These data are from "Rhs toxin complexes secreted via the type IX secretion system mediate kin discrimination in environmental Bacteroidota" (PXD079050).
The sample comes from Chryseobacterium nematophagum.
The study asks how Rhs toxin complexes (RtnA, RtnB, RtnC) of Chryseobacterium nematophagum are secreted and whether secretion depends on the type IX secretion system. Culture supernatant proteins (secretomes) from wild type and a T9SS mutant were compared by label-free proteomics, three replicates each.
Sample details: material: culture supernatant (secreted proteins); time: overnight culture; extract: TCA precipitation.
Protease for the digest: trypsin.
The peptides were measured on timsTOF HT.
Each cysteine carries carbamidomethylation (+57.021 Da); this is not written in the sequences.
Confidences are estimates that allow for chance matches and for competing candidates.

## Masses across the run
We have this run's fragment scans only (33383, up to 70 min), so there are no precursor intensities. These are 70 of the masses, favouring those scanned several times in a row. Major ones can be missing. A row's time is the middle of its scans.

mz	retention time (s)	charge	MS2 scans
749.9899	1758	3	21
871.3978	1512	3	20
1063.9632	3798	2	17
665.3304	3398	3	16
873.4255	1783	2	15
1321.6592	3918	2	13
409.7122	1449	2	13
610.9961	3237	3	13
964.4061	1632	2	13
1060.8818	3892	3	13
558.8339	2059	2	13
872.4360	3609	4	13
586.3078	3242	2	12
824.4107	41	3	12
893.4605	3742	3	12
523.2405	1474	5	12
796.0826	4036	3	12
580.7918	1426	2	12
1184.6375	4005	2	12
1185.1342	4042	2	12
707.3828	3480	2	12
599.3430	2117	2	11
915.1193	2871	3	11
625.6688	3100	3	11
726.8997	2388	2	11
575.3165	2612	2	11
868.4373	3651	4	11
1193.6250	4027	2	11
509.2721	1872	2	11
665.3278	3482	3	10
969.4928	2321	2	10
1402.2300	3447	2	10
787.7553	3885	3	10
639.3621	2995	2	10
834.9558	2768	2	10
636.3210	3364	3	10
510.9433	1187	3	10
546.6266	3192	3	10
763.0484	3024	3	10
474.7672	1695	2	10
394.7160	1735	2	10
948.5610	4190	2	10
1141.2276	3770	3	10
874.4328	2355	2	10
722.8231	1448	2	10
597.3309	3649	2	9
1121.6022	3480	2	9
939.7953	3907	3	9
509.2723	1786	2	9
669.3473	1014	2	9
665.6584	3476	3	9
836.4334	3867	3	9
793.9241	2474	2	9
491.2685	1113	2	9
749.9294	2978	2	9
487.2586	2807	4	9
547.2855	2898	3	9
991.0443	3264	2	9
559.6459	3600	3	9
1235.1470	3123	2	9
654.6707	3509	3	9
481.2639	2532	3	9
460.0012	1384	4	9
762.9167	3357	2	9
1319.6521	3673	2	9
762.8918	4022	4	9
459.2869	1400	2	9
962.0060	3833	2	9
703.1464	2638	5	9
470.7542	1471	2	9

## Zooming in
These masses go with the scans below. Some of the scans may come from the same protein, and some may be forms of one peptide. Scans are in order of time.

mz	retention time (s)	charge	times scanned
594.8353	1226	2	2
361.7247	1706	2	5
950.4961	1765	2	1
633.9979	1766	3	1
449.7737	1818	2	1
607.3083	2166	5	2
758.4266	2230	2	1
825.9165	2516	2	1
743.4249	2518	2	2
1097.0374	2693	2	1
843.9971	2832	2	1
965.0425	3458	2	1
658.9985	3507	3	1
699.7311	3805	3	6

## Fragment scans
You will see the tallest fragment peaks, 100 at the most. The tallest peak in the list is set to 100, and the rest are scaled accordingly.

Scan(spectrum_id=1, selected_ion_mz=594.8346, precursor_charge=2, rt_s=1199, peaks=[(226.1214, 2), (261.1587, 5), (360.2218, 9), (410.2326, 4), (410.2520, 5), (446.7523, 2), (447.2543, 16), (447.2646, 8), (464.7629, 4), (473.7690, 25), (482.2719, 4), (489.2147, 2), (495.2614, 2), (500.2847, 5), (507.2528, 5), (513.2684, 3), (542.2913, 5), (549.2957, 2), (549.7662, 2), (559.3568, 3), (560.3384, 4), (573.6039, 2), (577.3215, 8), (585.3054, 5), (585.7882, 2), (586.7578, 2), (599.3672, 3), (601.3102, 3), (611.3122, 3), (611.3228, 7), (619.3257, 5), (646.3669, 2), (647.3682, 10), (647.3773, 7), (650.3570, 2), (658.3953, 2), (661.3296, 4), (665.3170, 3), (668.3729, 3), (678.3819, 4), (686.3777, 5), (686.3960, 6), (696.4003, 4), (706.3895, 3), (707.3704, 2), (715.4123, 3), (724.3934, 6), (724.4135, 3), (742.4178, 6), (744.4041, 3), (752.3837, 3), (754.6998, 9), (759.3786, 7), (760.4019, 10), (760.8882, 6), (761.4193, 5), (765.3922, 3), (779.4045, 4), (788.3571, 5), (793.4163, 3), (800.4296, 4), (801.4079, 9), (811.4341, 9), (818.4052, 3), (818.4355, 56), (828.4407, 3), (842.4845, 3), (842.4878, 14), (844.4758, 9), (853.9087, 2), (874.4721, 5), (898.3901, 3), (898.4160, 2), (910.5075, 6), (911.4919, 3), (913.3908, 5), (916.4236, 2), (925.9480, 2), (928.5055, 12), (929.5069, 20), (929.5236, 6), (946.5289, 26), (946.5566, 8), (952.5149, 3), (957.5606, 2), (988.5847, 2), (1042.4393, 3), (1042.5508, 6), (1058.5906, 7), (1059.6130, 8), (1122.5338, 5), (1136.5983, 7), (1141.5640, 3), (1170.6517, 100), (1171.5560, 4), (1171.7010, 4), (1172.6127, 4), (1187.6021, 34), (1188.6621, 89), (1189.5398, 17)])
Explained peaks:
y2 261.1587
y3 360.2218
y4 447.2543
y5 560.3384
y6 647.3682
y7 761.4193
y8 818.4355
y9 946.5289
y9²⁺ 473.7690
y10 1059.6130
b5 542.2913
b9 928.5055
b9²⁺ 464.7629
b10 1042.5508
y8-H2O 800.4296
y8-NH3 801.4079
y9-NH3 929.5069
b6-H2O 611.3122
b7-H2O 724.3934
b8-H2O 811.4341
b9-H2O 910.5075
b10-NH3²⁺ 513.2684
parent 1188.6621
Likeliest peptide: EIKGNSISVNK (confidence 99%)
Protein: Tyrosine--tRNA ligase (tyrS, A0A3M7L9R5)

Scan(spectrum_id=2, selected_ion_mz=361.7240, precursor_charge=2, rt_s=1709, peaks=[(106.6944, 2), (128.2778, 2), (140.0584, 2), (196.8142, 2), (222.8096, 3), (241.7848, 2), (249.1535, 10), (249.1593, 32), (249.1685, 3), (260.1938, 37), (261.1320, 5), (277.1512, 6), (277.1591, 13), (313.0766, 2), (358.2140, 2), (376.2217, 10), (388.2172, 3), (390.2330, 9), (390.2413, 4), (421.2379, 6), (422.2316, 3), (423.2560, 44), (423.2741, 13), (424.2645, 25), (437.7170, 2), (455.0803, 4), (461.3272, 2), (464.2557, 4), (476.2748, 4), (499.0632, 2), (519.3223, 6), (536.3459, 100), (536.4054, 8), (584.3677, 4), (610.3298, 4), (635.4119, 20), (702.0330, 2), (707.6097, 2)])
Explained peaks: none
Likeliest peptide: none found

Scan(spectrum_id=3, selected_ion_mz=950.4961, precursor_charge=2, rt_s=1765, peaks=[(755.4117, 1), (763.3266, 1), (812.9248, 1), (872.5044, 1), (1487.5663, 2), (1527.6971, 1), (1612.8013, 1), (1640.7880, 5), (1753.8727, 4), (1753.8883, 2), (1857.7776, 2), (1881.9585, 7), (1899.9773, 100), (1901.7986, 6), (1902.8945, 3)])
Explained peaks:
y7 872.5044
y13²⁺ 755.4117
y14²⁺ 812.9248
b7 763.3266
b13 1527.6971
b14 1640.7880
b15 1753.8727
parent 1899.9773
Likeliest peptide: FQDLSGDHKFTHNLIK (confidence 90%)
Protein: Uncharacterized protein (D1632_17755, A0A3M7L9B2)

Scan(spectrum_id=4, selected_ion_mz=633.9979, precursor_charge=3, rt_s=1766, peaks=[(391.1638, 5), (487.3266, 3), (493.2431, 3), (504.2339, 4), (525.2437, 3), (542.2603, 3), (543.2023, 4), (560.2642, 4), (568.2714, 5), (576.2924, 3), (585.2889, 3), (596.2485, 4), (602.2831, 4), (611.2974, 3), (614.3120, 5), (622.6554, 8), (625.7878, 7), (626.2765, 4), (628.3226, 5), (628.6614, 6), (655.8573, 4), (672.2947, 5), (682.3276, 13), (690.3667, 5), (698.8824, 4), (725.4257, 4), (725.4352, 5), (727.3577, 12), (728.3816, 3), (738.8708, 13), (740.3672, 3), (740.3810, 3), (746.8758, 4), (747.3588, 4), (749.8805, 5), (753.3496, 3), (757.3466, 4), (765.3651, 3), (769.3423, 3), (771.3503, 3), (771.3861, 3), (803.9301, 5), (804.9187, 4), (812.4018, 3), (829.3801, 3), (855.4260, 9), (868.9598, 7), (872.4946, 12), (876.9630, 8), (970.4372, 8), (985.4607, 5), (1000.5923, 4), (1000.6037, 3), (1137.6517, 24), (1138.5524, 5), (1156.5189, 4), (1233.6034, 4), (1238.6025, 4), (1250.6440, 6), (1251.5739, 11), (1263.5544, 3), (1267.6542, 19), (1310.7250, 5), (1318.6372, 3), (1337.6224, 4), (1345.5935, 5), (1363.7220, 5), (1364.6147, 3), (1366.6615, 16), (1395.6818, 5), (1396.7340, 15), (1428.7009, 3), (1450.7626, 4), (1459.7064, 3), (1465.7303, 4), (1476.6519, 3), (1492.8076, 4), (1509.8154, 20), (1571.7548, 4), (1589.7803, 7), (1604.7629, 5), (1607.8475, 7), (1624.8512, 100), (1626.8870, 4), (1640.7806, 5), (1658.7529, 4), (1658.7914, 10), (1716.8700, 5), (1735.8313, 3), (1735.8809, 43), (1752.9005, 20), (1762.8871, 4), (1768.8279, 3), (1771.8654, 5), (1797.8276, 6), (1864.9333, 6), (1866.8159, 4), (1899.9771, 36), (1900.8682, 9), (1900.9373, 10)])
Explained peaks:
y4 487.3266
y6 725.4257
y7 872.4946
y8 1000.5923
y9 1137.6517
y12 1396.7340
y12²⁺ 698.8824
y13 1509.8154
y14 1624.8512
y15 1752.9005
y15²⁺ 876.9630
b3 391.1638
b14 1640.7806
y12-NH3²⁺ 690.3667
y13-NH3 1492.8076
y14-NH3 1607.8475
y14-H2O²⁺ 803.9301
y15-NH3 1735.8809
b15-H2O 1735.8313
parent-NH3³⁺ 628.3226
parent 1899.9771
parent-NH3³⁺+i 628.6614
Likeliest peptide: FQDLSGDHKFTHNLIK (confidence 99%)
Protein: Uncharacterized protein (D1632_17755, A0A3M7L9B2)

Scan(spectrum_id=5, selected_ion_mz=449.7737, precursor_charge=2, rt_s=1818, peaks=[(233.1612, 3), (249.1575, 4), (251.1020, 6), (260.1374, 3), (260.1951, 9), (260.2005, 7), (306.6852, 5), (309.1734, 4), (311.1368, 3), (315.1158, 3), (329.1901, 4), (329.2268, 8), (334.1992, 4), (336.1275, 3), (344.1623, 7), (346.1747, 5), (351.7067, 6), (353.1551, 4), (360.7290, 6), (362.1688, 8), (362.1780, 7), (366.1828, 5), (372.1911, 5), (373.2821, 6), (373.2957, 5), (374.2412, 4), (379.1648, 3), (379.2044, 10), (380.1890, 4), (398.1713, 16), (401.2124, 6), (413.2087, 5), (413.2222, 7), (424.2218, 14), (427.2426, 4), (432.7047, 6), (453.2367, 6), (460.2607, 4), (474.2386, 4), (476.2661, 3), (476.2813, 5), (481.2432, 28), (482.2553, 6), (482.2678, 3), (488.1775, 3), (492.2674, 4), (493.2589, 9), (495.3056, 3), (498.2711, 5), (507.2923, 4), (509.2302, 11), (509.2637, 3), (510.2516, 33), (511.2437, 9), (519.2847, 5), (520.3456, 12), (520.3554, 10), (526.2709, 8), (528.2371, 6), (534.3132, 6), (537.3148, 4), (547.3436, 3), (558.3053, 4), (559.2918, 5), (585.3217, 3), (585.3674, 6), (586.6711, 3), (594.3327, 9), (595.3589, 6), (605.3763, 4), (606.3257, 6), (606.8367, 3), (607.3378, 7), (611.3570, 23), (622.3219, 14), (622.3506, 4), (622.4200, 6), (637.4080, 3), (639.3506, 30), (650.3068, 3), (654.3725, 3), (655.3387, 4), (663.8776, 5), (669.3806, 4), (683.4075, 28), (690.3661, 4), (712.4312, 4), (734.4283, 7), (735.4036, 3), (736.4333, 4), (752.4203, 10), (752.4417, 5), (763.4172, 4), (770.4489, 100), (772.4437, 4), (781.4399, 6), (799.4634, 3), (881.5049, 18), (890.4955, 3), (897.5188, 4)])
Explained peaks:
y2 260.1951
y3 373.2821
y4 520.3456
y5 683.4075
y6 770.4489
b3 379.2044
b4 526.2709
b5 639.3506
b6 752.4417
b3-NH3 362.1688
b4-NH3 509.2302
b5-NH3 622.3219
b6-H2O 734.4283
b6-NH3 735.4036
a4 498.2711
a5 611.3570
internal SYF 398.1713
internal YFI 424.2218
Likeliest peptide: KSYFILK (confidence 98%)
Protein: Tyrosine--tRNA ligase (tyrS, A0A3M7L9R5)

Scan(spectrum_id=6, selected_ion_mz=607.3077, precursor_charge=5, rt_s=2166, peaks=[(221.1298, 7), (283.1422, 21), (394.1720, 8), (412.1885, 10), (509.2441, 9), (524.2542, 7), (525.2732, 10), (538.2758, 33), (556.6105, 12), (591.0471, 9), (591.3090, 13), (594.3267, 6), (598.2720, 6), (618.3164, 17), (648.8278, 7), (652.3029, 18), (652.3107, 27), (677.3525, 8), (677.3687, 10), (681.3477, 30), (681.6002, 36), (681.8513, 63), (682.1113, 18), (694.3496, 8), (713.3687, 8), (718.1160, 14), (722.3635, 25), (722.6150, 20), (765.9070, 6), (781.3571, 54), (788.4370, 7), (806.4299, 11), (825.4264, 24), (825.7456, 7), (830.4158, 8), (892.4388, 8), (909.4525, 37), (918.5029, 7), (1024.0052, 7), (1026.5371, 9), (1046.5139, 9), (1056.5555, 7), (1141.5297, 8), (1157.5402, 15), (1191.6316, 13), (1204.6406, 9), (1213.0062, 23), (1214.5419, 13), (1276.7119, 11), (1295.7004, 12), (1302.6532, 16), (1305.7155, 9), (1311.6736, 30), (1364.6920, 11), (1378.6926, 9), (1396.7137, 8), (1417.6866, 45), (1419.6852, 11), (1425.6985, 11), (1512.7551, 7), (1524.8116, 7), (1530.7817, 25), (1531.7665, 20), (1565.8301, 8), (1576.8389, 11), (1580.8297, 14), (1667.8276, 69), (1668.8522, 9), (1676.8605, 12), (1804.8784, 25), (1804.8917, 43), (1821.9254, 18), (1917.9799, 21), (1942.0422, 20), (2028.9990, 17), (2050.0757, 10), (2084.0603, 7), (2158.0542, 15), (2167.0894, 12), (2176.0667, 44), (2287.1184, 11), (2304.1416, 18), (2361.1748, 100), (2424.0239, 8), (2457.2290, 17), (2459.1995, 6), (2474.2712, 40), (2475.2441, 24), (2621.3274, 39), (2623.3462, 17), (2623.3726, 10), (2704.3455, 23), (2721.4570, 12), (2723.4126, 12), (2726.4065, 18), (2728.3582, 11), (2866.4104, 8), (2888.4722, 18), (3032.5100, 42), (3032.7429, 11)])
Explained peaks:
y4 538.2758
y5 652.3107
y6 781.3571
y7 909.4525
y8 1046.5139
y11 1417.6866
y12 1530.7817
y13 1667.8276
y13³⁺ 556.6105
y14 1804.8784
y15 1917.9799
y16²⁺ 1024.0052
y17 2176.0667
y18 2304.1416
y19 2361.1748
y20 2474.2712
y20³⁺ 825.4264
y21 2621.3274
b3 412.1885
y7-NH3 892.4388
y9-H2O 1157.5402
y12-H2O 1512.7551
y16-H2O 2028.9990
y17-H2O 2158.0542
y18-NH3 2287.1184
y20-NH3 2457.2290
y21-NH3²⁺ 1302.6532
y22-H2O 2704.3455
b3-H2O 394.1720
a2 283.1422
parent 3032.5100
internal HKEN 509.2441
internal YTFL 525.2732
Likeliest peptide: FYTFLGKEEIHHLIEEHKENPHER (confidence 99%)
Protein: Tyrosine--tRNA ligase (tyrS, A0A3M7L9R5)

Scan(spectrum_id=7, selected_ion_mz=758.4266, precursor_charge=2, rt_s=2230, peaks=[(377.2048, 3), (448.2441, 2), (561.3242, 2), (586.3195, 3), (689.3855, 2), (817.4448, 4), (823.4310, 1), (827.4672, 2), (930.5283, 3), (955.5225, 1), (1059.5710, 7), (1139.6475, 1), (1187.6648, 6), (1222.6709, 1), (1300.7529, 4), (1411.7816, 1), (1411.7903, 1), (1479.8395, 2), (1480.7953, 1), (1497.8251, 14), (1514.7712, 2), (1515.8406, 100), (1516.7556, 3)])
Explained peaks:
y3 377.2048
y4 448.2441
y5 561.3242
y6 689.3855
y7 817.4448
y8 930.5283
y9 1059.5710
y10 1187.6648
y11 1300.7529
b5 586.3195
b7 827.4672
b8 955.5225
b10 1139.6475
parent 1515.8406
Likeliest peptide: NTLKELQQLATEK (confidence 99%)
Protein: Uncharacterized protein (D1632_15450, A0A3M7L9R0)

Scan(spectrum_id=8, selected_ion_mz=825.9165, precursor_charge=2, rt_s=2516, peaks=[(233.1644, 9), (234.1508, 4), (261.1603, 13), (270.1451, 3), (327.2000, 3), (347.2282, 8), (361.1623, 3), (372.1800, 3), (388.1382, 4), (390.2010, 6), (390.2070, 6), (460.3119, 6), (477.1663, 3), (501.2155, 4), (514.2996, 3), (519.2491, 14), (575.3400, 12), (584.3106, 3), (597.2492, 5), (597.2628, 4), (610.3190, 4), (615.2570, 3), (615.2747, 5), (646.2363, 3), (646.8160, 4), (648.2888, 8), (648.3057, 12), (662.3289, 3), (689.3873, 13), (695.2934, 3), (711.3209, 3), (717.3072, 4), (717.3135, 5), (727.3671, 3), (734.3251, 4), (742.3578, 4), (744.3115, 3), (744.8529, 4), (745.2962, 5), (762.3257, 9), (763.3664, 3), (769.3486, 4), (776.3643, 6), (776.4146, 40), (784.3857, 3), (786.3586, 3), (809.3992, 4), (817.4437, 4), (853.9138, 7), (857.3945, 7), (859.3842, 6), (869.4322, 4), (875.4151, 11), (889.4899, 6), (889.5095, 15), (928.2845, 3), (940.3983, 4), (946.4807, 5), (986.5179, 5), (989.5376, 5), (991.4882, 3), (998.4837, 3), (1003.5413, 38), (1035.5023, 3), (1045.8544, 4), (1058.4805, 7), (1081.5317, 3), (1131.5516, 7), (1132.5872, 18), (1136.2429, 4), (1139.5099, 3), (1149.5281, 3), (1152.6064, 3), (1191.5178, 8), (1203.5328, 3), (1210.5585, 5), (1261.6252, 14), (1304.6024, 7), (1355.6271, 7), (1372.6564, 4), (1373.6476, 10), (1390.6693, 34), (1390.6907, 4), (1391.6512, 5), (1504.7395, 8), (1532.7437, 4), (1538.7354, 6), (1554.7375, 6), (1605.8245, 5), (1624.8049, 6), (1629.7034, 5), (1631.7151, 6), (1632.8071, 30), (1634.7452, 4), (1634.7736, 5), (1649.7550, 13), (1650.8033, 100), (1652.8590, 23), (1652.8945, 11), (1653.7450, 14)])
Explained peaks:
y3 347.2282
y4 460.3119
y5 575.3400
y6 689.3873
y7 776.4146
y8 889.4899
y9 1003.5413
y10 1132.5872
y11 1261.6252
y12 1390.6693
b2 261.1603
b3 390.2010
b4 519.2491
b5 648.2888
b6 762.3257
b7 875.4151
b10 1191.5178
b11 1304.6024
y9-NH3 986.5179
y12-H2O 1372.6564
y12-NH3 1373.6476
b6-H2O 744.3115
b6-NH3 745.2962
b7-H2O 857.3945
b9-H2O 1058.4805
a2 233.1644
internal EEE 388.1382
internal IEEE 501.2155
Likeliest peptide: FIEEENLSNDILSK (confidence 99%)
Protein: Uncharacterized protein (D1632_15450, A0A3M7L9R0)

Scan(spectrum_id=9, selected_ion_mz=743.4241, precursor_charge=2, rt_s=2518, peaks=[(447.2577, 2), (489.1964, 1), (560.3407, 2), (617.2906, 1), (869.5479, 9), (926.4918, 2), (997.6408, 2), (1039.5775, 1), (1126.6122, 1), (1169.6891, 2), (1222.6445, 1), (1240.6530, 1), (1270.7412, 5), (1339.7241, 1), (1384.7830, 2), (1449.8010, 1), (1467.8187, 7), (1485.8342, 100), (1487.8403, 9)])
Explained peaks:
y4 447.2577
y5 560.3407
y12 1384.7830
b8 926.4918
b9 1039.5775
b10 1126.6122
b11 1240.6530
b12 1339.7241
b11-H2O 1222.6445
parent 1485.8342
Likeliest peptide: TVQRLQAEISNVK (confidence 90%)

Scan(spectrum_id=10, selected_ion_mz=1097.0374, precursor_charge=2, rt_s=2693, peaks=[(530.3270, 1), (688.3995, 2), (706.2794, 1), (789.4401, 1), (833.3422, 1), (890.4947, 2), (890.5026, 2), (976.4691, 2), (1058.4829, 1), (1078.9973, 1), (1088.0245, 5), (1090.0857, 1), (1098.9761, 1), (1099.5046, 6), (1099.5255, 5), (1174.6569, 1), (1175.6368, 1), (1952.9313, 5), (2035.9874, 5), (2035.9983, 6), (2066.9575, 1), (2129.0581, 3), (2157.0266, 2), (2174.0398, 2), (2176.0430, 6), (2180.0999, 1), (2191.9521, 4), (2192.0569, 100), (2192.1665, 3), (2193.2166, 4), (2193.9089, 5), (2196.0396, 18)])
Explained peaks:
y4 530.3270
y6 688.3995
y7 789.4401
y8 890.4947
y11 1174.6569
y18²⁺ 976.4691
b8 833.3422
parent-H2O²⁺ 1088.0245
Likeliest peptide: LQM[Oxidation]GGSDQWGNITTGTELIR (confidence 90%)
Protein: Tyrosine--tRNA ligase (tyrS, A0A3M7L9R5)

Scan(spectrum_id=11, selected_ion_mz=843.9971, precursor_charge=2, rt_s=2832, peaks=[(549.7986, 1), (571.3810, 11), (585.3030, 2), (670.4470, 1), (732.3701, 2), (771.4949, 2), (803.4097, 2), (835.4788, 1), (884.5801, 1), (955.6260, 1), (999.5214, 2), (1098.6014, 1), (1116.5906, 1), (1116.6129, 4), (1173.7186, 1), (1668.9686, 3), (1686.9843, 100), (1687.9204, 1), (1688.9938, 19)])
Explained peaks:
y5 571.3810
y6 670.4470
y7 771.4949
y8 884.5801
y9 955.6260
y11 1173.7186
b6 585.3030
b7 732.3701
b8 803.4097
b11 1116.6129
b10-H2O 999.5214
b11-H2O 1098.6014
b11-H2O²⁺ 549.7986
parent-NH3²⁺ 835.4788
parent 1686.9843
Likeliest peptide: KAQGEAFALTVPLITK (confidence 90%)
Protein: Tyrosine--tRNA ligase (tyrS, A0A3M7L9R5)

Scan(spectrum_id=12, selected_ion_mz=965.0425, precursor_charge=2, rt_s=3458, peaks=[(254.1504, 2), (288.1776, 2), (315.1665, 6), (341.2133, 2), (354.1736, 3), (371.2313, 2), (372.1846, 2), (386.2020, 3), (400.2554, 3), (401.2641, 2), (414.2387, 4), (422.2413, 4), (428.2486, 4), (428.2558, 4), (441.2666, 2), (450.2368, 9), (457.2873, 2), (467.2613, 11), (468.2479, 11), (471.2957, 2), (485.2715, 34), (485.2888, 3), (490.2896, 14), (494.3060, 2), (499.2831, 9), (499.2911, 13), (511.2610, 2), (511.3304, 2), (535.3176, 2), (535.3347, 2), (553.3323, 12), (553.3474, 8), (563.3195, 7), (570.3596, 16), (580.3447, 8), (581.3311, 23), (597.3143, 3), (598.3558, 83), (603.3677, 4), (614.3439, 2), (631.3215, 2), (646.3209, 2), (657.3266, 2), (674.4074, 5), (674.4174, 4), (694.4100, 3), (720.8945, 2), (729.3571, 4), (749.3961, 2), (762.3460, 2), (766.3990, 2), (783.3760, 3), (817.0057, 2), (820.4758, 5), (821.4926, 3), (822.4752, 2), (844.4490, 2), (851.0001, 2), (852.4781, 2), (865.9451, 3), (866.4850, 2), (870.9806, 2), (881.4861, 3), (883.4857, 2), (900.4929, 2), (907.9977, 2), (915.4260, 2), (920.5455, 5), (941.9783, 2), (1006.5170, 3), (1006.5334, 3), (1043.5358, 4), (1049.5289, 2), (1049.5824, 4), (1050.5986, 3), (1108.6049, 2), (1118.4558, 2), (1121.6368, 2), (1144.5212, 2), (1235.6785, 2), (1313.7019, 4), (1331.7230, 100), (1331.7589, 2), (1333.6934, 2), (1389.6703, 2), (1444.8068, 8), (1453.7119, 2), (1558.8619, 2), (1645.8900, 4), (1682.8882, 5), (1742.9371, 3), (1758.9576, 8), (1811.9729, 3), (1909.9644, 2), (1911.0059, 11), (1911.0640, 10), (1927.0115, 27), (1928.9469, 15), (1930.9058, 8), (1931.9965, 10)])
Explained peaks:
y4 490.2896
y5 603.3677
y6 674.4074
y7 821.4926
y8 920.5455
y9 1049.5824
y12 1331.7230
y13 1444.8068
y14 1558.8619
y15 1645.8900
y16 1758.9576
b4 371.2313
b5 485.2715
b6 598.3558
b11 1108.6049
y12-H2O 1313.7019
y16-H2O²⁺ 870.9806
y17-H2O 1811.9729
b5-H2O 467.2613
b5-NH3 468.2479
b6-H2O 580.3447
b6-NH3 581.3311
a6 570.3596
internal LSN 315.1665
internal ALSN 386.2020
internal LSNI 428.2486
Likeliest peptide: VALSNIPNAEVFAITLEK (confidence 99%)
Protein: Anti-sigma K factor RskA C-terminal domain-containing protein (D1632_11330, A0A3M7LD77)

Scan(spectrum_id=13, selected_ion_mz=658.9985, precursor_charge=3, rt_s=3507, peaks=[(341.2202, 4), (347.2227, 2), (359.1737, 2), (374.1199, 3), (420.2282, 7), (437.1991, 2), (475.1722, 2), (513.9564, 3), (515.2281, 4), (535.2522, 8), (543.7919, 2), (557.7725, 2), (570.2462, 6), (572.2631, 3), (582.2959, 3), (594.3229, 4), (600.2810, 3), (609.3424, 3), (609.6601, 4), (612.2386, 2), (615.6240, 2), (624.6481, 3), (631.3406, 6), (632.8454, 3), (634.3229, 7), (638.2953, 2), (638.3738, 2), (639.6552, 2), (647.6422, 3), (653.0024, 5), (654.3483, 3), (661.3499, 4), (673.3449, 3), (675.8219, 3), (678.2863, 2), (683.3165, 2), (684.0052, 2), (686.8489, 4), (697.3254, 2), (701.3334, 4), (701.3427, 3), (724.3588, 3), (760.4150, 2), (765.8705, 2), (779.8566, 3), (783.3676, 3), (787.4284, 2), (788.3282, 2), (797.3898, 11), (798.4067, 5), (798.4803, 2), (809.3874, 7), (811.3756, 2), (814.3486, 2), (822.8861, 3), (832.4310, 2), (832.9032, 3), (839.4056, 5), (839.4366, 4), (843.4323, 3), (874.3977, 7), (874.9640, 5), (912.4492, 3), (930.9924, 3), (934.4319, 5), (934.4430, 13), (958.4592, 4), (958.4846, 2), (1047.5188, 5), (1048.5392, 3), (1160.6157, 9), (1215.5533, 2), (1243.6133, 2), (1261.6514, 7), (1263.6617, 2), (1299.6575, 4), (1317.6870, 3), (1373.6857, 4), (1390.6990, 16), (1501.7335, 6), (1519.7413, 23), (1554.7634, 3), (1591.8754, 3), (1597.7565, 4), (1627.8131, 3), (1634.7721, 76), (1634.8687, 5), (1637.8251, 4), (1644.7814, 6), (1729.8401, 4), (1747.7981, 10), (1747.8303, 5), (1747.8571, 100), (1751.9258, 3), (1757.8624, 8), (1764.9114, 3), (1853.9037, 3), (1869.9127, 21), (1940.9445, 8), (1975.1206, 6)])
Explained peaks:
y3 420.2282
y4 535.2522
y5 634.3229
y6 797.3898
y7 934.4430
y8 1047.5188
y9 1160.6157
y10 1261.6514
y10²⁺ 631.3406
y11 1390.6990
y12 1519.7413
y13 1634.7721
y14 1747.8571
y15²⁺ 930.9924
b3 341.2202
y11-NH3 1373.6857
y11-H2O²⁺ 686.8489
y12-H2O 1501.7335
y13-NH3²⁺ 809.3874
y14-H2O 1729.8401
parent-H2O³⁺ 653.0024
internal DEE 374.1199
internal HYVD 515.2281
Likeliest peptide: NLLDEETLLHYVDCLK (confidence 99%)
Protein: Tyrosine--tRNA ligase (tyrS, A0A3M7L9R5)

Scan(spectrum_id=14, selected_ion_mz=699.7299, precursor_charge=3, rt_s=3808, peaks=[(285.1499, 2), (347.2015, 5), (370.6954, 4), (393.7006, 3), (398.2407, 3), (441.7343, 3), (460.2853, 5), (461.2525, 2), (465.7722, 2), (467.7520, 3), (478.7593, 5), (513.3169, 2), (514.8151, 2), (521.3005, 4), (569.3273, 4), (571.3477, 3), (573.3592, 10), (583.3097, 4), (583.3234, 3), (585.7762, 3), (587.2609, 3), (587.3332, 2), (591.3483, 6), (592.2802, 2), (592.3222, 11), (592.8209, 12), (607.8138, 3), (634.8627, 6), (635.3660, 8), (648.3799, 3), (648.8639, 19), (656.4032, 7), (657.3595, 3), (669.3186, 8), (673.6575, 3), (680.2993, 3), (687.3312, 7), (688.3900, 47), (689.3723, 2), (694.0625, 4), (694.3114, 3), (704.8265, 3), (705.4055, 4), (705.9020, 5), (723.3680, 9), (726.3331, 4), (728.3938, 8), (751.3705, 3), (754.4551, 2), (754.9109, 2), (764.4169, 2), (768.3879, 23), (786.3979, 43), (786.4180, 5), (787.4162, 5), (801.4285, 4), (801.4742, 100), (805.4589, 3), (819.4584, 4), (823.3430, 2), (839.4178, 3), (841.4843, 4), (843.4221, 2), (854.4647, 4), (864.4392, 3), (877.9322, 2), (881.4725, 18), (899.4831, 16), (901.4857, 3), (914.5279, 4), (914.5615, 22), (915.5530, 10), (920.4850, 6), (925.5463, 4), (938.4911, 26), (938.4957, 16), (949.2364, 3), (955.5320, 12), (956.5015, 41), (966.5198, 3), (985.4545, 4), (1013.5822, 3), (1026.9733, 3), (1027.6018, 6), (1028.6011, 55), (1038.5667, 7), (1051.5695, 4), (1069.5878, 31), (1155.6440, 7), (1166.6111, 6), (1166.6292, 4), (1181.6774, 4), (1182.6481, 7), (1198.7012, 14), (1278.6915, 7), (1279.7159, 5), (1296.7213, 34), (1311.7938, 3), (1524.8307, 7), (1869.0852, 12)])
Explained peaks:
y4 460.2853
y5 573.3592
y6 688.3900
y7 801.4742
y8 914.5615
y9 1028.6011
y10²⁺ 571.3477
y11 1198.7012
y12 1311.7938
y12²⁺ 656.4032
y17 1869.0852
b6 687.3312
b7 786.3979
b7²⁺ 393.7006
b8 899.4831
b9 956.5015
b9²⁺ 478.7593
b10 1069.5878
b11²⁺ 592.3222
b12 1296.7213
b12²⁺ 648.8639
b13²⁺ 705.4055
b14 1524.8307
b15²⁺ 819.4584
y11-NH3 1181.6774
y11-NH3²⁺ 591.3483
y14-NH3²⁺ 754.4551
b6-H2O 669.3186
b7-H2O 768.3879
b8-H2O 881.4725
b8-NH3²⁺ 441.7343
b9-H2O 938.4957
b10-H2O 1051.5695
b11-NH3 1166.6111
b11-H2O²⁺ 583.3097
b12-H2O 1278.6915
parent-NH3³⁺ 694.0625
internal LGIN 398.2407
b11²⁺+i 592.8209
b13²⁺+i 705.9020
Likeliest peptide: EVSKENVLGINIIDLLAEK (confidence 99%)
Protein: Tyrosine--tRNA ligase (tyrS, A0A3M7L9R5)

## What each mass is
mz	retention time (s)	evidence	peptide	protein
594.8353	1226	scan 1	EIKGNSISVNK	tyrS
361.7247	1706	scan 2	no label	-
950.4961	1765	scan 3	FQDLSGDHKFTHNLIK	Uncharacterized protein (A0A3M7L9B2)
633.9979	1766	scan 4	FQDLSGDHKFTHNLIK	Uncharacterized protein (A0A3M7L9B2)
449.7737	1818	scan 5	KSYFILK	tyrS
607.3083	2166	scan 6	FYTFLGKEEIHHLIEEHKENPHER	tyrS
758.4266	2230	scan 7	NTLKELQQLATEK	Uncharacterized protein (A0A3M7L9R0)
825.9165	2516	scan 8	FIEEENLSNDILSK	Uncharacterized protein (A0A3M7L9R0)
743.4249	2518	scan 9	TVQRLQAEISNVK	-
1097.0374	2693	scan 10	LQM[Oxidation]GGSDQWGNITTGTELIR	tyrS
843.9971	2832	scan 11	KAQGEAFALTVPLITK	tyrS
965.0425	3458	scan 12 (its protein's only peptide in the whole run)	VALSNIPNAEVFAITLEK	Anti-sigma K factor RskA C-terminal domain-containing protein (A0A3M7LD77) (rests on one peptide)
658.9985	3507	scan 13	NLLDEETLLHYVDCLK	tyrS
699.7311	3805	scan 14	EVSKENVLGINIIDLLAEK	tyrS

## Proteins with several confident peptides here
- Scans 1, 5, 6, 10, 11, 13 and 14: 7 peptides of Tyrosine--tRNA ligase (tyrS, A0A3M7L9R5). These scans cover residues 86-101, 193-212, 214-229, 274-297, 355-373, 386-396 and 423-429 of its 431 residues.
- Scans 7 and 8: 2 peptides of Uncharacterized protein (D1632_15450, A0A3M7L9R0). These scans cover residues 131-157 of its 183 residues.